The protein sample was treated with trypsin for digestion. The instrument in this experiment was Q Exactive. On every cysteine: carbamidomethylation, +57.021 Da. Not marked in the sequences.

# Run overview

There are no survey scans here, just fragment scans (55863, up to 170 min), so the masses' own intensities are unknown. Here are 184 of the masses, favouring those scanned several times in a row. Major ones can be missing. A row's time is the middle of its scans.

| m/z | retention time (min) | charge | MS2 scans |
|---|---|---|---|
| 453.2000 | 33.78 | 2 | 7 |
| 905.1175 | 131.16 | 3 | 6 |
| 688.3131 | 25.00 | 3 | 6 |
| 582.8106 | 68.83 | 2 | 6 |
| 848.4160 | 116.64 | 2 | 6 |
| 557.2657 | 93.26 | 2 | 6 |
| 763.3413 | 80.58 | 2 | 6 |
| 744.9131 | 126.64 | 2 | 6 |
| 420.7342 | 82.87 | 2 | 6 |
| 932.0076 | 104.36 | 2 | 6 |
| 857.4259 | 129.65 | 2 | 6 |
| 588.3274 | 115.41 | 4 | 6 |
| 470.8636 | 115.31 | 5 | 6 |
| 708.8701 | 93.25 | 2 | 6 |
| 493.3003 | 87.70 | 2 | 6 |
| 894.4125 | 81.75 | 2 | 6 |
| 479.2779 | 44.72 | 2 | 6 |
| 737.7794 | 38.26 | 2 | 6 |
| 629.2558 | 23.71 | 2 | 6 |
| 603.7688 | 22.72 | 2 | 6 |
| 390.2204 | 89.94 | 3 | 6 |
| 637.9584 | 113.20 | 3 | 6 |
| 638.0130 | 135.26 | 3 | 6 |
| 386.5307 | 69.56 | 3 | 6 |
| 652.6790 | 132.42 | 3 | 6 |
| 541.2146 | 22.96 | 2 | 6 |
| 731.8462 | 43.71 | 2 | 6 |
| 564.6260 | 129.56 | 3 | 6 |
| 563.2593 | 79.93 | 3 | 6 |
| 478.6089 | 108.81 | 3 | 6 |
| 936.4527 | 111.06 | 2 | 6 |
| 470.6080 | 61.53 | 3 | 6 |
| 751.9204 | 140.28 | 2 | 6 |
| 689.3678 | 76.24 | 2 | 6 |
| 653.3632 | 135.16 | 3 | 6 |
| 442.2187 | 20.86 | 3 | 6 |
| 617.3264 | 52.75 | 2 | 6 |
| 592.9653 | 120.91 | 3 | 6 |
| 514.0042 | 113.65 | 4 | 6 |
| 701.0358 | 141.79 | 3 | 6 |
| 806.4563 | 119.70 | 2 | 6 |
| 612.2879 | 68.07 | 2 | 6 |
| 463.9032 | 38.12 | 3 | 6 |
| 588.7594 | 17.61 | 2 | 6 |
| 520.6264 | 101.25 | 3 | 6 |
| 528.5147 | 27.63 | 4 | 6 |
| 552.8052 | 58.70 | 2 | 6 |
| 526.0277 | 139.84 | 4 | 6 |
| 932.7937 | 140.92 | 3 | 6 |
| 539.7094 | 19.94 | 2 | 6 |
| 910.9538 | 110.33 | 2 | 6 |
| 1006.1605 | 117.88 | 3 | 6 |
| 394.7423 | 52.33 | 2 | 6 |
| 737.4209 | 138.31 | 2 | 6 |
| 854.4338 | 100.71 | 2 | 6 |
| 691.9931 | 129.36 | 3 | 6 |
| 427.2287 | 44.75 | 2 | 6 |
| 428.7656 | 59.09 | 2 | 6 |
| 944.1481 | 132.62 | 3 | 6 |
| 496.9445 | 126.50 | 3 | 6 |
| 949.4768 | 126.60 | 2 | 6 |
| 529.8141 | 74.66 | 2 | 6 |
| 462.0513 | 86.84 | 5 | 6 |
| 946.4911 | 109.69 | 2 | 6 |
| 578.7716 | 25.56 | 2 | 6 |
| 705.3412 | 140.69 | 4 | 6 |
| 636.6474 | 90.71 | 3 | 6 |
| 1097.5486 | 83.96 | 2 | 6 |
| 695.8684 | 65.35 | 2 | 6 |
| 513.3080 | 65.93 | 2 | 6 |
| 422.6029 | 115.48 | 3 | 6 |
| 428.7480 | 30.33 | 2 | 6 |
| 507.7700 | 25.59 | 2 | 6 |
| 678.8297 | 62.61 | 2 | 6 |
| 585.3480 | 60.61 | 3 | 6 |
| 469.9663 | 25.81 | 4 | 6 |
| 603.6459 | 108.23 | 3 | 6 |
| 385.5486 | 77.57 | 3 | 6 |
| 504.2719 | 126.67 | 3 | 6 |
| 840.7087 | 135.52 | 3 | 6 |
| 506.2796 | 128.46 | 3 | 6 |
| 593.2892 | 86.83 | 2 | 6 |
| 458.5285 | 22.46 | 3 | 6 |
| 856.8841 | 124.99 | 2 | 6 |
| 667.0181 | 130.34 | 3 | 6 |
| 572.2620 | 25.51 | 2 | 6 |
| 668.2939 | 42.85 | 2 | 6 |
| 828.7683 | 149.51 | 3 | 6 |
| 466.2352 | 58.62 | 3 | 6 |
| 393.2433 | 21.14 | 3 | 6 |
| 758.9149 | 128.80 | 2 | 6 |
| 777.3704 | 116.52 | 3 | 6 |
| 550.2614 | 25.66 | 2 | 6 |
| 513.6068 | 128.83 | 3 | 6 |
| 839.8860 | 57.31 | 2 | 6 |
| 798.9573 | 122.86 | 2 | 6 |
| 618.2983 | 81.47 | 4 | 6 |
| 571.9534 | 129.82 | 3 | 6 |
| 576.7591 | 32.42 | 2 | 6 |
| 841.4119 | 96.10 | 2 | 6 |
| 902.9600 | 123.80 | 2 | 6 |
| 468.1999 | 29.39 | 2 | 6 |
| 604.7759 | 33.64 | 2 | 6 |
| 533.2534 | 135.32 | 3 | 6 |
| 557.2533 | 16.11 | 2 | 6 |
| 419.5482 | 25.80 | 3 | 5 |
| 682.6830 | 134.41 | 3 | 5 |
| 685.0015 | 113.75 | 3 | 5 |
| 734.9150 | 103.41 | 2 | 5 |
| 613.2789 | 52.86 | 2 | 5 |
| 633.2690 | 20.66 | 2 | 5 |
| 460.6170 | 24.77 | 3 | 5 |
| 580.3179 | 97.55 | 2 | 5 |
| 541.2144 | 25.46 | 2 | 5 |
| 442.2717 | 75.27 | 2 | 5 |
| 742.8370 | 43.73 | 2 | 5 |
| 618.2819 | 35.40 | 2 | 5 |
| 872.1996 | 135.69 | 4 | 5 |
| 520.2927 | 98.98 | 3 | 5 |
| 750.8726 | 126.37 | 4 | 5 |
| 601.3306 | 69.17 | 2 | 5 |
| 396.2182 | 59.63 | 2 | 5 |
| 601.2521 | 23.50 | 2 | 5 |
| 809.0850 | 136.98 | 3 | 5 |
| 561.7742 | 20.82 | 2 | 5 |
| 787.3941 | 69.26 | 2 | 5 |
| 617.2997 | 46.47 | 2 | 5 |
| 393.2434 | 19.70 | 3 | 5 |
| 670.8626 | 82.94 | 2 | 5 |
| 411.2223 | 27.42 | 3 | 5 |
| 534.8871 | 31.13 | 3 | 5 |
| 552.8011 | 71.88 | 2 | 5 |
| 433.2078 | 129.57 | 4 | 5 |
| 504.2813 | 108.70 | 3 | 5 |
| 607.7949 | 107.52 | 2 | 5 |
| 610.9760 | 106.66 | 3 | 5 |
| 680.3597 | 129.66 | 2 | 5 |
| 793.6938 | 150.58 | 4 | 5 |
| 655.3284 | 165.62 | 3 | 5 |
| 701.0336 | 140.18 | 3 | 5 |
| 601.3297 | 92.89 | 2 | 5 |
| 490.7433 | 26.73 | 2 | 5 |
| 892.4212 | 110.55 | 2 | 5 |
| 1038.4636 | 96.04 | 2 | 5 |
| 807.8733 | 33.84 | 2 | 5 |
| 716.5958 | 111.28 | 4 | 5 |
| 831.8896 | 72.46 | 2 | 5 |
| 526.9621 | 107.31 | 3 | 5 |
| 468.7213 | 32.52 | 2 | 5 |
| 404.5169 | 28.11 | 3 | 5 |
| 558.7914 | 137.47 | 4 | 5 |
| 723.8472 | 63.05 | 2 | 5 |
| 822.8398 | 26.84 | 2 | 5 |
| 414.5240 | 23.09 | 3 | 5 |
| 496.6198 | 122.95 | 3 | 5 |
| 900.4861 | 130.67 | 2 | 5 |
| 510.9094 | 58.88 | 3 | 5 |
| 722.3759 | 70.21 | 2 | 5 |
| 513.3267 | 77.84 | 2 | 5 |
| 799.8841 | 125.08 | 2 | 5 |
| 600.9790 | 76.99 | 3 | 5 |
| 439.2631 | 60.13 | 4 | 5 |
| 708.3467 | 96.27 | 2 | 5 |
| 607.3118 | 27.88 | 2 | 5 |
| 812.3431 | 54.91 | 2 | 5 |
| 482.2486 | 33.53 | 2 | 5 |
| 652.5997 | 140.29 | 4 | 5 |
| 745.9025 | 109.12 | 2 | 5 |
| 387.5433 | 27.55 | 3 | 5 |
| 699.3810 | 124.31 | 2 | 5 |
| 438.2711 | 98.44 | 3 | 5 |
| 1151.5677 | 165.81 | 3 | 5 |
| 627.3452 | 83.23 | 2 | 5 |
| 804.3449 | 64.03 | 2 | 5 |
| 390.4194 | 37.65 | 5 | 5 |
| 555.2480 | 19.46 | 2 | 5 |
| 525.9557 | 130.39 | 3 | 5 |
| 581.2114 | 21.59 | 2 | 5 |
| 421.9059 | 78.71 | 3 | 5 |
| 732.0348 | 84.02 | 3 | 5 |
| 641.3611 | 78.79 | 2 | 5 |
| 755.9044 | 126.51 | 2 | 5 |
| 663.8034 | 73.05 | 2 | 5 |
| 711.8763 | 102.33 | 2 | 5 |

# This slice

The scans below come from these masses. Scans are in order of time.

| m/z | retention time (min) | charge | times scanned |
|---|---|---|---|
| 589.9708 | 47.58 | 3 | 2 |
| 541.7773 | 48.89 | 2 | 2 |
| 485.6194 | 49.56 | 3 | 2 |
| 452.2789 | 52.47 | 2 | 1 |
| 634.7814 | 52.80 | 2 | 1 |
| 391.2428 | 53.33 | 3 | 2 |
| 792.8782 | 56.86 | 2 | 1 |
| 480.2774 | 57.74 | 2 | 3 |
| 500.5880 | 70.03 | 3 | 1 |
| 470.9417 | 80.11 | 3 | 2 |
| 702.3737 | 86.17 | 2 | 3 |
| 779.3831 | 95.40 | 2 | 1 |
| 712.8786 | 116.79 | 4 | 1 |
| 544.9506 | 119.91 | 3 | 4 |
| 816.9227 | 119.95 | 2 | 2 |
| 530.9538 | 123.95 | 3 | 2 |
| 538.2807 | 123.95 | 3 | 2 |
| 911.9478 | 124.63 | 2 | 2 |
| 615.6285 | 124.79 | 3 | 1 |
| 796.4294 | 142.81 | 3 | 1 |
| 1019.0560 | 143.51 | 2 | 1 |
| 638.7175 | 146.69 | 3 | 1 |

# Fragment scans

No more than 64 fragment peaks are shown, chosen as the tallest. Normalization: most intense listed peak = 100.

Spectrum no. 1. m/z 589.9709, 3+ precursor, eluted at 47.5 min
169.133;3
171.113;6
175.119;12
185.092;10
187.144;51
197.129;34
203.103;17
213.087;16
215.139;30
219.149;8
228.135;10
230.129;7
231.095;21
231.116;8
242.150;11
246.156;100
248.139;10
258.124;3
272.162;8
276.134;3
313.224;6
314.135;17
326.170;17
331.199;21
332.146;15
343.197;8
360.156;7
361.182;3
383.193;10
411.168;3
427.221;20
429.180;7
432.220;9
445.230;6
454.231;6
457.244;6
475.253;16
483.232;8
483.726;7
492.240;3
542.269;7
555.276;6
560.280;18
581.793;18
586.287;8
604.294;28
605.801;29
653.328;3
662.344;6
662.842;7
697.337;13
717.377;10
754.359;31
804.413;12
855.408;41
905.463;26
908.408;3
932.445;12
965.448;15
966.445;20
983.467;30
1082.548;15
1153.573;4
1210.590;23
Peptide: unassigned

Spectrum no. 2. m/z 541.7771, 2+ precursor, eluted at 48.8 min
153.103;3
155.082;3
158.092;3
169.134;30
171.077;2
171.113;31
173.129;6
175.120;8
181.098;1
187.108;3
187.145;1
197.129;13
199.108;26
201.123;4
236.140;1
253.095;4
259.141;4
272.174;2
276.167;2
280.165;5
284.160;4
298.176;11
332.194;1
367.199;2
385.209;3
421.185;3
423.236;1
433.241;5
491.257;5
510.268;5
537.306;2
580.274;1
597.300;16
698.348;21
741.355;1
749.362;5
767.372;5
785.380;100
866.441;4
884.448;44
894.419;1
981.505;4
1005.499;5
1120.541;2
Peptide: TPVSTSSFTR (0.99)
Identified fragments: 175.120 y1; 276.167 y2; 423.236 y3; 510.268 y4; 597.300 y5; 698.348 y6; 785.380 y7; 884.448 y8; 981.505 y9; 491.257 y9^2; 199.108 b2; 298.176 b3; 385.209 b4; 158.092 y1-17; 259.141 y2-17; 580.274 y5-17; 767.372 y7-18; 866.441 y8-18; 181.098 b2-18; 280.165 b3-18; 367.199 b4-18; 171.113 a2; 169.134 int(PV-28); 187.108 int(VS); 197.129 int(PV); 284.160 int(PVS)

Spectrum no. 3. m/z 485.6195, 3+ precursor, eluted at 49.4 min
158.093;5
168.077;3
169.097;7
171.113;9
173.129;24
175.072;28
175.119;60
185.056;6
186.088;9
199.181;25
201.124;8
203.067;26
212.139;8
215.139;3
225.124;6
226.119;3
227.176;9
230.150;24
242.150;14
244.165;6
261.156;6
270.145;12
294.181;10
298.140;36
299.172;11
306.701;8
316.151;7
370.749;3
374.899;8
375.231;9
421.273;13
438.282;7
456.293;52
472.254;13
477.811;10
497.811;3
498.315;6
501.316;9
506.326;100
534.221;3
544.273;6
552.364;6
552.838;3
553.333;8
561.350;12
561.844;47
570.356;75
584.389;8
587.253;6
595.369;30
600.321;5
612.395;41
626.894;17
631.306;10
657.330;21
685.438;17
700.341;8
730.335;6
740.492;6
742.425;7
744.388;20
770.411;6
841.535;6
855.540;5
Peptide: DSIQGITKPAIRR (0.99)
Identified fragments: 175.119 y1; 612.395 y5; 306.701 y5^2; 740.492 y6; 370.749 y6^2; 841.535 y7; 421.273 y7^2; 477.811 y8^2; 506.326 y9^2; 570.356 y10^2; 626.894 y11^2; 203.067 b2; 316.151 b3; 158.093 y1-17; 498.315 y4-17; 595.369 y5-17; 497.811 y9-17^2; 561.350 y10-18^2; 561.844 y10-17^2; 185.056 b2-18; 298.140 b3-18; 175.072 a2; 169.097 int(PA); 171.113 int(GI); 173.129 int(SI-28); 186.088 int(QG); 201.124 int(SI); 212.139 int(TK-18); 215.139 int(IT); 230.150 int(TK); 242.150 int(IQ); 299.172 int(IQG); 438.282 int(PAIR)

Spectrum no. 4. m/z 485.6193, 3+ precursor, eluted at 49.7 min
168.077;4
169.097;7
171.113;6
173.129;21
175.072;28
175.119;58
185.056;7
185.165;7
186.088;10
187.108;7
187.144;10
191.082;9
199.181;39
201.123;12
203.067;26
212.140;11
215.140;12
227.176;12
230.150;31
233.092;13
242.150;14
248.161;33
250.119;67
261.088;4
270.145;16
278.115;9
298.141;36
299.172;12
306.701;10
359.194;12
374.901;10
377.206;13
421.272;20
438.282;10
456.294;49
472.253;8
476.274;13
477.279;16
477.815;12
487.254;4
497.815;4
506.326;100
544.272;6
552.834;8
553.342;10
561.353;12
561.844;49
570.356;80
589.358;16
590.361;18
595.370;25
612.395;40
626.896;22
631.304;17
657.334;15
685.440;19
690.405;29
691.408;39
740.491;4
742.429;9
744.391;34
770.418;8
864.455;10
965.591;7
The same precursor as scan 3 and at about the same time. The peaks in common include scan 3's y5, y5^2, y6, y7^2, y8^2, y9^2, y10^2 and y11^2.
Peptide: DSIQGITKPAIRR (0.99)
Identified fragments: 175.119 y1; 612.395 y5; 306.701 y5^2; 740.491 y6; 421.272 y7^2; 477.815 y8^2; 506.326 y9^2; 570.356 y10^2; 626.896 y11^2; 203.067 b2; 595.370 y5-17; 497.815 y9-17^2; 561.353 y10-18^2; 561.844 y10-17^2; 185.056 b2-18; 298.141 b3-18; 175.072 a2; 169.097 int(PA); 171.113 int(GI); 173.129 int(SI-28); 186.088 int(QG); 187.144 int(IT-28); 201.123 int(SI); 212.140 int(TK-18); 215.140 int(IT); 230.150 int(TK); 242.150 int(IQ); 299.172 int(IQG); 438.282 int(PAIR)

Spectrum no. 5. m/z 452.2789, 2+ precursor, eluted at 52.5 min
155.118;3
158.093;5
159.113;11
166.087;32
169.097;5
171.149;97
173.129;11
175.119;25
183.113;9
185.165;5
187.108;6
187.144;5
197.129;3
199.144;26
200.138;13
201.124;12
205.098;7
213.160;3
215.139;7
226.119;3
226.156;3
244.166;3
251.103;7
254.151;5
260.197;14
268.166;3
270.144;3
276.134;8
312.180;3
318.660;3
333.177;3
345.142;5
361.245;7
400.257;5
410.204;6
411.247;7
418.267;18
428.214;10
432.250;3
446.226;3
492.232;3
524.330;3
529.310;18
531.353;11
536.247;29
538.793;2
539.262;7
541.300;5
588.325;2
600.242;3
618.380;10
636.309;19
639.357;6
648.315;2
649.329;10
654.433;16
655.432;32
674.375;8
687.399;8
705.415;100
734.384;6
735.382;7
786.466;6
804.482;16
Peptide: VVSSIGTLK (0.99)
Identified fragments: 260.197 y2; 361.245 y3; 418.267 y4; 531.353 y5; 618.380 y6; 705.415 y7; 804.482 y8; 199.144 b2; 400.257 y4-18; 201.124 y4-17^2; 687.399 y7-18; 786.466 y8-18; 268.166 b3-18; 171.149 a2; 159.113 int(VS-28); 169.097 int(VS-18); 187.108 int(VS); 187.144 int(TL-28); 197.129 int(TL-18); 215.139 int(TL)

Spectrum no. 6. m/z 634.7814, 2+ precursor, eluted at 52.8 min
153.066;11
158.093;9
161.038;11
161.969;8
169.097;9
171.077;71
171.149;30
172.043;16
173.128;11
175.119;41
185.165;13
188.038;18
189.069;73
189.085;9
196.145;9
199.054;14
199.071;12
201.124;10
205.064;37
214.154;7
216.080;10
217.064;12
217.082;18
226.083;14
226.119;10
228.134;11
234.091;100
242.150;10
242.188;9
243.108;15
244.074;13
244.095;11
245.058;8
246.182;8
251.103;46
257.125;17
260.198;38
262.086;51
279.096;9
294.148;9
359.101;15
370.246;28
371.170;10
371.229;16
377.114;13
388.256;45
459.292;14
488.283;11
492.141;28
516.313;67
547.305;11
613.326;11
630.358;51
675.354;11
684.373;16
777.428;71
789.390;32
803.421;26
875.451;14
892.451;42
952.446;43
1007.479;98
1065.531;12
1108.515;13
Peptide: CTDDFNGAQLK (0.99)
Identified fragments: 260.198 y2; 388.256 y3; 459.292 y4; 516.313 y5; 630.358 y6; 777.428 y7; 892.451 y8; 1007.479 y9; 1108.515 y10; 262.086 b2; 377.114 b3; 492.141 b4; 242.188 y2-18; 370.246 y3-18; 371.229 y3-17; 613.326 y6-17; 244.074 b2-18; 359.101 b3-18; 234.091 a2; 199.071 int(TD-18); 214.154 int(QL-28); 217.082 int(TD); 242.150 int(QL); 243.108 int(NGA); 257.125 int(GAQ); 371.170 int(NGAQ)

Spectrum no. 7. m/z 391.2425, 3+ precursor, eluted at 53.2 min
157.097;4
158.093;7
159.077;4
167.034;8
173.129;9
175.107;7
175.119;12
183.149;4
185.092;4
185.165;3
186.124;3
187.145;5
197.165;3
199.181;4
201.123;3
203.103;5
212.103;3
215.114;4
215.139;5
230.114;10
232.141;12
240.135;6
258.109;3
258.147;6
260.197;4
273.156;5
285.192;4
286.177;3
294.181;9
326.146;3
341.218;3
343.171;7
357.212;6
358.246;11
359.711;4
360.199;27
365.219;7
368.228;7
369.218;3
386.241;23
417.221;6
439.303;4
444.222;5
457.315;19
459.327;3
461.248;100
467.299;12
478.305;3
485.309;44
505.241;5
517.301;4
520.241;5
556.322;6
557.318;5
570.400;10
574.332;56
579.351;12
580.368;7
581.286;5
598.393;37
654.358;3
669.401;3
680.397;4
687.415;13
Peptide: KVISGILTQGR (0.99)
Identified fragments: 175.119 y1; 232.141 y2; 360.199 y3; 461.248 y4; 574.332 y5; 687.415 y6; 485.309 b5; 598.393 b6; 158.093 y1-17; 215.114 y2-17; 343.171 y3-17; 444.222 y4-17; 556.322 y5-18; 669.401 y6-18; 467.299 b5-18; 457.315 a5; 570.400 a6; 173.129 int(IS-28); 187.145 int(LT-28); 201.123 int(IS); 212.103 int(TQ-18); 215.139 int(LT); 230.114 int(TQ); 240.135 int(ISG-18); 258.147 int(ISG); 357.212 int(VISG)

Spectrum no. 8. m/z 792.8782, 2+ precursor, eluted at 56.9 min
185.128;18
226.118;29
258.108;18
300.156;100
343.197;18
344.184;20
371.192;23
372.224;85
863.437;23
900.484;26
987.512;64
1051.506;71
Peptide: LADAYSTGSSLM[Oxidation]PQK (0.90)
Identified fragments: 372.224 y3; 863.437 y8; 1051.506 y10; 185.128 b2; 300.156 b3; 371.192 b4; 900.484 y9-64; 987.512 y10-64; 343.197 a4; 226.118 int(PQ); 258.108 int(ADA)

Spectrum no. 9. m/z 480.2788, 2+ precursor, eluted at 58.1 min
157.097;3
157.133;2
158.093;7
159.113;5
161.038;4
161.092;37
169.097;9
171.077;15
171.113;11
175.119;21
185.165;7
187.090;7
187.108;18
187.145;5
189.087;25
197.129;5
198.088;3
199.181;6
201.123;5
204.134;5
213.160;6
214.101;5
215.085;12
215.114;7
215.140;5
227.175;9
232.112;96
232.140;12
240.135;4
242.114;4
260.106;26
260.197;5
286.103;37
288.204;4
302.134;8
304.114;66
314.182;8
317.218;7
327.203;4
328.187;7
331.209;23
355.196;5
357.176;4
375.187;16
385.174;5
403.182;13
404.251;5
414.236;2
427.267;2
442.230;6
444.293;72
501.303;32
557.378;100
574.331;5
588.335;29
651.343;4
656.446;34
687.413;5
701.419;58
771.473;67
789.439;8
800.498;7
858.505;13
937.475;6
Peptide: TSDVIIVGR (0.99)
Identified fragments: 175.119 y1; 232.140 y2; 331.209 y3; 444.293 y4; 557.378 y5; 656.446 y6; 771.473 y7; 858.505 y8; 189.087 b2; 304.114 b3; 403.182 b4; 158.093 y1-17; 215.114 y2-17; 314.182 y3-17; 427.267 y4-17; 171.077 b2-18; 286.103 b3-18; 385.174 b4-18; 161.092 a2; 375.187 a4; 157.097 int(VG); 185.165 int(VI-28); 199.181 int(II-28); 213.160 int(VI); 227.175 int(II); 302.134 int(SDV); 328.187 int(DVI)

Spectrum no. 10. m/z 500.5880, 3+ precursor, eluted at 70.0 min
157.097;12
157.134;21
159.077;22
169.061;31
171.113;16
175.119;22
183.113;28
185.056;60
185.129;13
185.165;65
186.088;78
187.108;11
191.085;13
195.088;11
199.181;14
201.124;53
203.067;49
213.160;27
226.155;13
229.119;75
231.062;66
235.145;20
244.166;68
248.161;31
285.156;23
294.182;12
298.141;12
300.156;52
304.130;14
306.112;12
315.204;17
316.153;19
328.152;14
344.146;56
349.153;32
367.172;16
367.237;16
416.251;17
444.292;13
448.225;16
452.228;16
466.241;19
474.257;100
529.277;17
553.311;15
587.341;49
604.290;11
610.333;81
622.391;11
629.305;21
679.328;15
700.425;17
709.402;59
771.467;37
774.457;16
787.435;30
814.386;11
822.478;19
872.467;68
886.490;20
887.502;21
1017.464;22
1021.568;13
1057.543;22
Peptide: DDLVGQYVGHTAPK (0.99)
Identified fragments: 244.166 y2; 315.204 y3; 416.251 y4; 553.311 y5; 610.333 y6; 709.402 y7; 872.467 y8; 1057.543 y10; 529.277 y10^2; 231.062 b2; 344.146 b3; 226.155 y2-18; 203.067 a2; 316.153 a3; 285.156 int(VGQ); 349.153 int(GQY); 367.172 int(GHTA)

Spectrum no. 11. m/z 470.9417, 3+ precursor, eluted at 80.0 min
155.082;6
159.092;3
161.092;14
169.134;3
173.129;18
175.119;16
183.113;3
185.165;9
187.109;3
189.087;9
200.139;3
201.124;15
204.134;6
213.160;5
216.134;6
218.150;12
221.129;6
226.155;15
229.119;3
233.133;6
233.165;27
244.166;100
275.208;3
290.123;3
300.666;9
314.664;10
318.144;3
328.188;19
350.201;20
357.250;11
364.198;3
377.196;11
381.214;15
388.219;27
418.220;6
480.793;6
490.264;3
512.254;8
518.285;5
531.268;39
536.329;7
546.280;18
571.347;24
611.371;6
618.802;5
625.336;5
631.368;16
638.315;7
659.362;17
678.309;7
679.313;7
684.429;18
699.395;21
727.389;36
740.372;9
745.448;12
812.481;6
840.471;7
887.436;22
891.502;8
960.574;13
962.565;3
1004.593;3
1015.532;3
Peptide: YGRPGPVLVDIPK (0.99)
Identified fragments: 244.166 y2; 357.250 y3; 571.347 y5; 684.429 y6; 377.196 b3; 531.268 b5; 314.664 b6^2; 727.389 b7; 364.198 b7^2; 840.471 b8; 226.155 y2-18; 699.395 a7; 812.481 a8; 328.188 int(LVD)

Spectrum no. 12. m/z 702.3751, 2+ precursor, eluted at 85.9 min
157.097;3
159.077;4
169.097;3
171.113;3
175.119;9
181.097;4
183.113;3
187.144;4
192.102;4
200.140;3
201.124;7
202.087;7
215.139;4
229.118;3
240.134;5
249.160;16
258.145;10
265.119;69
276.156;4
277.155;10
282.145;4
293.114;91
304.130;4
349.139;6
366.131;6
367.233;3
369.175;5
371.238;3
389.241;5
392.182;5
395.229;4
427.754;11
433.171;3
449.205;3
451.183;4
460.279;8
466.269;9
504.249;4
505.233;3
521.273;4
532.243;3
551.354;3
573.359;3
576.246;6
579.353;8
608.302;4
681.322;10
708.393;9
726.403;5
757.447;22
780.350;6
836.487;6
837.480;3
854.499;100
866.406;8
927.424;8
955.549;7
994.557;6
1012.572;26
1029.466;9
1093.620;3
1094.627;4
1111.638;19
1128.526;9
Peptide: YEVGTPP[Oxidation]ALALEK (0.70) or something unlisted (0.30)
Identified fragments: 276.156 y2; 389.241 y3; 460.279 y4; 573.359 y5; 757.447 y7; 854.499 y8; 427.754 y8^2; 955.549 y9; 1012.572 y10; 1111.638 y11; 293.114 b2; 392.182 b3; 449.205 b4; 258.145 y2-18; 836.487 y8-18; 837.480 y8-17; 994.557 y10-18; 1093.620 y11-18; 532.243 b5-18; 265.119 a2; 157.097 int(VG); 159.077 int(GT); 201.124 int(EV-28); 229.118 int(EV); 282.145 int(PP[Oxidation]A); 369.175 int(GTPP[Oxidation]); 395.229 int(PP[Oxidation]AL); 466.269 int(PP[Oxidation]ALA); 579.353 int(PP[Oxidation]ALAL); 1094.627 y11-18 isotope

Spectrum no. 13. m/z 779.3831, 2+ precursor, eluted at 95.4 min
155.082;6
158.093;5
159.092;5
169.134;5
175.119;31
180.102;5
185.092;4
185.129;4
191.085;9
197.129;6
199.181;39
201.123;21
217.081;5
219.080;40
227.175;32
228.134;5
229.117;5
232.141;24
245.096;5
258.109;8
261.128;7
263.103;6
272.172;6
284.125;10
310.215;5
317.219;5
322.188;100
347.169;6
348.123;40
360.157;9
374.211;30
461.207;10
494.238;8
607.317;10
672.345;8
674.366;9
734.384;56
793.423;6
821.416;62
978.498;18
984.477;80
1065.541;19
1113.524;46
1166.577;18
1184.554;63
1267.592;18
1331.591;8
Peptide: LIM[Oxidation]AEYSPVTDFR (0.99)
Identified fragments: 175.119 y1; 322.188 y2; 734.384 y6; 821.416 y7; 984.477 y8; 1113.524 y9; 1184.554 y10; 1331.591 y11; 227.175 b2; 374.211 b3; 158.093 y1-17; 1267.592 y11-64; 310.215 b3-64; 199.181 a2; 169.134 int(PV-28); 185.092 int(SP); 191.085 int(M[Oxidation]A-28); 197.129 int(PV); 201.123 int(VT); 217.081 int(TD); 219.080 int(M[Oxidation]A); 261.128 int(IM[Oxidation]); 263.103 int(DF); 348.123 int(M[Oxidation]AE); 461.207 int(IM[Oxidation]AE)

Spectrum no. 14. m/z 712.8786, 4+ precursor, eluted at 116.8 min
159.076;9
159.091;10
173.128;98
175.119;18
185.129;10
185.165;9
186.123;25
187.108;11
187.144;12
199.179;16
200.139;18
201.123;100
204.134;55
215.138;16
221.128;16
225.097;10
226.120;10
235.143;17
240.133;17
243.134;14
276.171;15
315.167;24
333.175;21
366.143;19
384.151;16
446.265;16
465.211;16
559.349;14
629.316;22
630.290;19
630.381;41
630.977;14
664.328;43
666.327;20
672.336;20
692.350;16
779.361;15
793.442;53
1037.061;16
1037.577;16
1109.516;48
Peptide: QN[Deamidated]GTVFKPGNNVGIGKDNTLYALIEGK (0.40) or QNGTVFKPGNNVGIGKDNTLYALIEGK selected as M+1 (0.30) or QNGTVFKPGN[Deamidated]NVGIGKDNTLYALIEGK (0.10) or QNGTVFKPGNN[Deamidated]VGIGKDNTLYALIEGK (0.05) or something unlisted (0.15)
The extra dalton could be deamidation or an isotope peak.
Identified fragments, assuming the first: 204.134 y2; 333.175 y3; 446.265 y4; 559.349 y5; 630.381 y6; 793.442 y7; 1037.061 y20^2; 629.316 b12^2; 186.123 y2-18; 187.108 y2-17; 315.167 y3-18; 384.151 b4-18; 630.290 b6-18

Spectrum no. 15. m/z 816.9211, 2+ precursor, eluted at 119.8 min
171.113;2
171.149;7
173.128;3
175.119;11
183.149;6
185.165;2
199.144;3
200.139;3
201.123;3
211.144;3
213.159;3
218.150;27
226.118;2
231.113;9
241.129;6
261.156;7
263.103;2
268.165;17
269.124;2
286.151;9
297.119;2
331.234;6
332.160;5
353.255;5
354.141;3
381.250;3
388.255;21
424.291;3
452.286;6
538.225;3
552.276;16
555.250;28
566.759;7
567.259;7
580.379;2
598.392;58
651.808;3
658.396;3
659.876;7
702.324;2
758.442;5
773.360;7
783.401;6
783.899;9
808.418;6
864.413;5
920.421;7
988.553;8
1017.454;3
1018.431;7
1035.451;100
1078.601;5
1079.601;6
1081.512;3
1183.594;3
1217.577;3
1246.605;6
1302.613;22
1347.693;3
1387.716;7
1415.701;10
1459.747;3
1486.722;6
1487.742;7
Peptide: REPGDFAFDPLGLAK (0.99)
Identified fragments: 218.150 y2; 331.234 y3; 388.255 y4; 598.392 y6; 1078.601 y10; 1347.693 y13; 286.151 b2; 555.250 b5; 702.324 b6; 773.360 b7; 920.421 b8; 1035.451 b9; 566.759 b10^2; 1302.613 b12; 651.808 b12^2; 1415.701 b13; 1486.722 b14; 200.139 y2-18; 201.123 y2-17; 269.124 b2-17; 538.225 b5-17; 1017.454 b9-18; 1018.431 b9-17; 808.418 precursor-17^2; 171.113 int(LG); 183.149 int(PL-28); 211.144 int(PL); 263.103 int(DF); 268.165 int(PLG); 381.250 int(PLGL); 452.286 int(PLGLA); 567.259 b10^2 isotope; 1079.601 y10 isotope

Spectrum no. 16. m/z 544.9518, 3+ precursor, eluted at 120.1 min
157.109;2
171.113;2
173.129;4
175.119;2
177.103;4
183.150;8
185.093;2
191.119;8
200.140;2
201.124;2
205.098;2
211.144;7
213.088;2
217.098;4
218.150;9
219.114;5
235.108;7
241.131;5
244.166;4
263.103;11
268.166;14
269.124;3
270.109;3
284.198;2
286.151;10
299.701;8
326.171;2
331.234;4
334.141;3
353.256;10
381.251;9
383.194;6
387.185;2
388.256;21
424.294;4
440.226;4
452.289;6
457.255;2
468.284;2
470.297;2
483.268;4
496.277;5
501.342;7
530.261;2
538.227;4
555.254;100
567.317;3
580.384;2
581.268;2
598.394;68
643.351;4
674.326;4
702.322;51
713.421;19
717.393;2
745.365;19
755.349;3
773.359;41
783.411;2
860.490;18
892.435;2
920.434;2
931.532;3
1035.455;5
Same neutral mass as scan 15, at another charge and at about the same time. Shared peaks include scan 15's b6, b7, b8, b9, y2, y3, y4 and y6.
Peptide: REPGDFAFDPLGLAK (0.99)
Identified fragments: 218.150 y2; 331.234 y3; 388.256 y4; 501.342 y5; 598.394 y6; 299.701 y6^2; 713.421 y7; 860.490 y8; 931.532 y9; 286.151 b2; 440.226 b4; 555.254 b5; 702.322 b6; 773.359 b7; 387.185 b7^2; 920.434 b8; 1035.455 b9; 200.140 y2-18; 201.124 y2-17; 269.124 b2-17; 538.227 b5-17; 755.349 b7-18; 674.326 a6; 745.365 a7; 892.435 a8; 171.113 int(LG); 183.150 int(PL-28); 185.093 int(DP-28); 191.119 int(FA-28); 211.144 int(PL); 213.088 int(DP); 219.114 int(FA); 235.108 int(DF-28); 263.103 int(DF); 268.166 int(PLG); 270.109 int(PGD); 284.198 int(LGL); 326.171 int(DPL); 334.141 int(DFA); 381.251 int(PLGL); 383.194 int(DPLG); 452.289 int(PLGLA)

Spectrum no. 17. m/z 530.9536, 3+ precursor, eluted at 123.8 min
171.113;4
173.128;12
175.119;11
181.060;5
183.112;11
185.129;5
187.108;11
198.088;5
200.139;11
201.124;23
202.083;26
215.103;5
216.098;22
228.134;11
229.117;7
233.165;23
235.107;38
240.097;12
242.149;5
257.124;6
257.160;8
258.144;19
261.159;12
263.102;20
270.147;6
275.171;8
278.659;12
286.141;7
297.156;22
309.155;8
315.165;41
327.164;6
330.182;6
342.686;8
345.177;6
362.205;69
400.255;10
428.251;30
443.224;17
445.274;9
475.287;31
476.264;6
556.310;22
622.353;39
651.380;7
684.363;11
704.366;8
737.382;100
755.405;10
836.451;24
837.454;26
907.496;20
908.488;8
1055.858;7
Peptide: ISNLQQAVDFISQK (0.99)
Identified fragments: 275.171 y2; 362.205 y3; 475.287 y4; 622.353 y5; 737.382 y6; 836.451 y7; 907.496 y8; 201.124 b2; 315.165 b3; 428.251 b4; 556.310 b5; 684.363 b6; 755.405 b7; 257.160 y2-18; 258.144 y2-17; 345.177 y3-17; 183.112 b2-18; 297.156 b3-18; 837.454 b8-17; 173.128 a2; 400.255 a4; 171.113 int(AV); 187.108 int(VD-28); 198.088 int(SQ-18); 200.139 int(NL-28); 202.083 int(SN); 215.103 int(VD); 216.098 int(SQ); 228.134 int(NL); 233.165 int(FI-28); 235.107 int(DF-28); 242.149 int(LQ); 257.124 int(QQ); 261.159 int(FI); 263.102 int(DF); 286.141 int(AVD); 443.224 int(SNLQ)

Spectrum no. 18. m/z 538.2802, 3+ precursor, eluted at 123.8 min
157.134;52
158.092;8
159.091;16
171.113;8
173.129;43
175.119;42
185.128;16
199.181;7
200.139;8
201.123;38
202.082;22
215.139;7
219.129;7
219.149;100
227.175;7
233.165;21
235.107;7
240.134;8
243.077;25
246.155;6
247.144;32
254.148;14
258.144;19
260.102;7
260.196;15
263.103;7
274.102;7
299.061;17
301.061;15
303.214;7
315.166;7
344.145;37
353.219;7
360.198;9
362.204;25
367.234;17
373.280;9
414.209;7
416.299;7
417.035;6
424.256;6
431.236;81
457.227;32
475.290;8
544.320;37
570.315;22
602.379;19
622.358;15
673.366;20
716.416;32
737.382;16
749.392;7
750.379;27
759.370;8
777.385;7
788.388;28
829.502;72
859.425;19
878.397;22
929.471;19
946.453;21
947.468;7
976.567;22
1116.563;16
Peptide: unknown

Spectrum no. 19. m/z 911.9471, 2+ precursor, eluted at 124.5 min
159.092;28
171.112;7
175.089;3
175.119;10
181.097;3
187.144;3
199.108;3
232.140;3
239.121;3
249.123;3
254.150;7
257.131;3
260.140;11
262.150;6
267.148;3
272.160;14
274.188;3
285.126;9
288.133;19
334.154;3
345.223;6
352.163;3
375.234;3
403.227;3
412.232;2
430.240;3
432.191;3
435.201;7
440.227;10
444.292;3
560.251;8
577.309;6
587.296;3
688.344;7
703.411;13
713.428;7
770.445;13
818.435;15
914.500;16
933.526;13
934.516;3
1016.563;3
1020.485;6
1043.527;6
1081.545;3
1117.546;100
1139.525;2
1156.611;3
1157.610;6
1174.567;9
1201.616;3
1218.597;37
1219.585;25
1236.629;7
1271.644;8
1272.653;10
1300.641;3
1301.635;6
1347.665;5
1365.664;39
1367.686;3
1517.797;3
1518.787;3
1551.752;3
Peptide: GLTWFTPSDDQSLISR (0.99)
Identified fragments: 175.119 y1; 262.150 y2; 375.234 y3; 703.411 y6; 818.435 y7; 1020.485 y9; 1117.546 y10; 1218.597 y11; 1365.664 y12; 1551.752 y13; 171.112 b2; 272.160 b3; 254.150 b3-18; 440.227 b4-18; 587.296 b5-18; 688.344 b6-18; 181.097 int(TP-18); 199.108 int(TP); 249.123 int(FT); 260.140 int(TW-28); 288.133 int(TW); 334.154 int(WF); 435.201 int(TWF); 159.092 immonium W

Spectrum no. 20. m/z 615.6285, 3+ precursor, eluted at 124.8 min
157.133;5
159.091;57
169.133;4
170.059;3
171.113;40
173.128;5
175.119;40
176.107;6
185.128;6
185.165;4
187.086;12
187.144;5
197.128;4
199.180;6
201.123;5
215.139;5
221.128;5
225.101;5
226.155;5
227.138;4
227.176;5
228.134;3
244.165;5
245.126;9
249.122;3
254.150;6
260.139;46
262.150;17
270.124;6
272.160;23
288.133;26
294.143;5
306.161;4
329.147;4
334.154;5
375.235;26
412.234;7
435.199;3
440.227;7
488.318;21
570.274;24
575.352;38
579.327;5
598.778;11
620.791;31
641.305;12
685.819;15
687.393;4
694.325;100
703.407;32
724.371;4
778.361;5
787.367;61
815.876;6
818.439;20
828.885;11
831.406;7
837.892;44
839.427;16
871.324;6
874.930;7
Relative to scan 19, the neutral mass is about 21.98 Da heavier. Recurring here: scan 19's b2, b3, y1, y2, y3, y6 and y7.
Peptide: GLTWFTPSDDQSLISR, carrying a sodium ion in place of a proton (+21.982 Da) at an undetermined site (0.90)
Identified fragments: 175.119 y1; 262.150 y2; 375.235 y3; 488.318 y4; 575.352 y5; 703.407 y6; 818.439 y7; 570.274 y10^2; 620.791 y11^2; 694.325 y12^2; 787.367 y13^2; 837.892 y14^2; 171.113 b2; 272.160 b3; 245.126 y2-17; 685.819 y12-17^2; 778.361 y13-18^2; 828.885 y14-18^2; 254.150 b3-18; 440.227 b4-18; 244.165 a3; 173.128 int(SL-28); 187.144 int(LT-28); 197.128 int(LT-18); 199.180 int(LI-28); 201.123 int(SL); 215.139 int(LT); 221.128 int(FT-28); 227.176 int(LI); 249.122 int(FT); 260.139 int(TW-28); 270.124 int(TW-18); 288.133 int(TW); 306.161 int(WF-28); 334.154 int(WF); 435.199 int(TWF); 159.091 immonium W

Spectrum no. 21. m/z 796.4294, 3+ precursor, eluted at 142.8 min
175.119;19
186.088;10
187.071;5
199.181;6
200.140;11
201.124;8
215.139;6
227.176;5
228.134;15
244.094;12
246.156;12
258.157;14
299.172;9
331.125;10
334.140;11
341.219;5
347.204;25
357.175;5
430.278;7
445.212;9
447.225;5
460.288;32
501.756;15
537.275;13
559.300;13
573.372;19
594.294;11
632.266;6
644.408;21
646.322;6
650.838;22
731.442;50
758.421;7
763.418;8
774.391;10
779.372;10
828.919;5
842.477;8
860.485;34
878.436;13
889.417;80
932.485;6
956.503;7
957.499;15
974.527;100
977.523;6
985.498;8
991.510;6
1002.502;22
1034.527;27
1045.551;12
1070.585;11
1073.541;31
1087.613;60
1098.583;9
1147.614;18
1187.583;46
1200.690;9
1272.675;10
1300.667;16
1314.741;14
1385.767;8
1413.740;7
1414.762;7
Peptide: RTPGFSGADLANLLNESAILTAR (0.99)
Identified fragments: 175.119 y1; 246.156 y2; 347.204 y3; 460.288 y4; 573.372 y5; 644.408 y6; 731.442 y7; 860.485 y8; 974.527 y9; 1087.613 y10; 1200.690 y11; 1314.741 y12; 1385.767 y13; 258.157 b2; 559.300 b5; 774.391 b8; 889.417 b9; 445.212 b9^2; 1002.502 b10; 501.756 b10^2; 1073.541 b11; 537.275 b11^2; 1187.583 b12; 594.294 b12^2; 1300.667 b13; 650.838 b13^2; 1413.740 b14; 828.919 b16^2; 842.477 y8-18; 957.499 y9-17; 1070.585 y10-17; 1272.675 a13; 186.088 int(AN); 187.071 int(AD); 199.181 int(LL-28); 200.140 int(NL-28); 215.139 int(LT); 227.176 int(LL); 228.134 int(NL); 244.094 int(NE); 299.172 int(LAN); 331.125 int(NES); 341.219 int(NLL); 357.175 int(LNE)

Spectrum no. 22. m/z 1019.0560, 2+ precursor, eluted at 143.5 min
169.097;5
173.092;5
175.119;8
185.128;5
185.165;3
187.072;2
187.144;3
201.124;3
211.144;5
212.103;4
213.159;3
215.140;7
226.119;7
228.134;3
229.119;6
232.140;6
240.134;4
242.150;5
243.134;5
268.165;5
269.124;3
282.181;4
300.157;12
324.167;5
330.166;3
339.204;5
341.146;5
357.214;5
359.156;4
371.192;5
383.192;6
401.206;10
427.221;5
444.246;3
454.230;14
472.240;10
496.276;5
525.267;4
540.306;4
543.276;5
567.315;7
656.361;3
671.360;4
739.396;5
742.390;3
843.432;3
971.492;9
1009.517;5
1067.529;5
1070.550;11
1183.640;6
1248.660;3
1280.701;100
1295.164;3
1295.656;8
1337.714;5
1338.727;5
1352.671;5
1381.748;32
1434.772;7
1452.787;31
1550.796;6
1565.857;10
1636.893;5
Peptide: ATLDALATPIVQTATFTFR (0.99)
Identified fragments: 175.119 y1; 671.360 y5; 742.390 y6; 843.432 y7; 971.492 y8; 1070.550 y9; 1183.640 y10; 1280.701 y11; 1381.748 y12; 1452.787 y13; 1565.857 y14; 1636.893 y15; 173.092 b2; 401.206 b4; 472.240 b5; 656.361 b7; 1434.772 y13-18; 268.165 b3-18; 383.192 b4-18; 454.230 b5-18; 567.315 b6-18; 739.396 b8-18; 444.246 a5; 185.128 int(AL); 185.165 int(IV-28); 187.072 int(DA); 187.144 int(TL-28); 201.124 int(LD-28); 211.144 int(PI); 213.159 int(IV); 215.140 int(TL); 228.134 int(VQ); 229.119 int(LD); 300.157 int(LDA); 330.166 int(TLD); 357.214 int(ALAT); 371.192 int(DALA)

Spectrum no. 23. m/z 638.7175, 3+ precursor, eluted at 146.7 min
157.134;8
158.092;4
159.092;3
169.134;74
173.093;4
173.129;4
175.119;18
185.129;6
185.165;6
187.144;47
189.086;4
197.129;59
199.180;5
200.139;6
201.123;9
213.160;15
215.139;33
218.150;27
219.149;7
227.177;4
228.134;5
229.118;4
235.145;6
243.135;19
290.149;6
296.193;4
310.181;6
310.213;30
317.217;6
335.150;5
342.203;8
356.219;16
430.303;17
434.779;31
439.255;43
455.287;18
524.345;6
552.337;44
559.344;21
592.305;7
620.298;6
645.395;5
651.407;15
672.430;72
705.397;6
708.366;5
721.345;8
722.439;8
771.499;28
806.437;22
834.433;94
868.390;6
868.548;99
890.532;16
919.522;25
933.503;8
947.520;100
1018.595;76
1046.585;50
Peptide: ITLVQQELVPVLELVAK and a sodium ion in place of a proton (+21.982 Da), position not fixed by the fragments (0.90)
Identified fragments: 218.150 y2; 317.217 y3; 430.303 y4; 559.344 y5; 672.430 y6; 771.499 y7; 868.548 y8; 434.779 y8^2; 215.139 b2; 834.433 b7; 947.520 b8; 1046.585 b9; 200.139 y2-18; 201.123 y2-17; 197.129 b2-18; 310.213 b3-18; 187.144 a2; 806.437 a7; 919.522 a8; 1018.595 a9; 185.165 int(LV-28); 213.160 int(LV); 228.134 int(VQ); 243.135 int(LE); 342.203 int(VLE); 356.219 int(LEL); 439.255 int(PVLE); 455.287 int(VLEL); 552.337 int(PVLEL); 651.407 int(PVLELV)

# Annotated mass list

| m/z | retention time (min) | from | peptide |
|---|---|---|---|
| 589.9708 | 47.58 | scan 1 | not assigned |
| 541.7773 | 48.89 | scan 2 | TPVSTSSFTR |
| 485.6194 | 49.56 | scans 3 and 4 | DSIQGITKPAIRR |
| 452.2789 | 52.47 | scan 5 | VVSSIGTLK |
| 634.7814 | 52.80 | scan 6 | CTDDFNGAQLK |
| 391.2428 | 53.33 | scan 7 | KVISGILTQGR |
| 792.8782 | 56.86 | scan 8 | LADAYSTGSSLM[Oxidation]PQK |
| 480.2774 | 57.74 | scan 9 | TSDVIIVGR |
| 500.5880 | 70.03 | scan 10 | DDLVGQYVGHTAPK |
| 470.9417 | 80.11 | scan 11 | YGRPGPVLVDIPK |
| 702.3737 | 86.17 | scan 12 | YEVGTPP[Oxidation]ALALEK (uncertain) |
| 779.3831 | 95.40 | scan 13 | LIM[Oxidation]AEYSPVTDFR |
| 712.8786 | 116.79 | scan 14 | QN[Deamidated]GTVFKPGNNVGIGKDNTLYALIEGK (uncertain) |
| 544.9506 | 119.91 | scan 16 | REPGDFAFDPLGLAK |
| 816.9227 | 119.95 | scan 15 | REPGDFAFDPLGLAK |
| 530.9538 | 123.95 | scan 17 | ISNLQQAVDFISQK |
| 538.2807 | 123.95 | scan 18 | not assigned |
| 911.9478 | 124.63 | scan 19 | GLTWFTPSDDQSLISR |
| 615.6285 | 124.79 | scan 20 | GLTWFTPSDDQSLISR with a sodium ion in place of a proton (+21.982 Da) (unlocalised) |
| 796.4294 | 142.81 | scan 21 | RTPGFSGADLANLLNESAILTAR |
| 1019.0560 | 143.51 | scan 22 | ATLDALATPIVQTATFTFR |
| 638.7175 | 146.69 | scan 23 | ITLVQQELVPVLELVAK and a sodium ion in place of a proton (+21.982 Da), position not fixed by the fragments |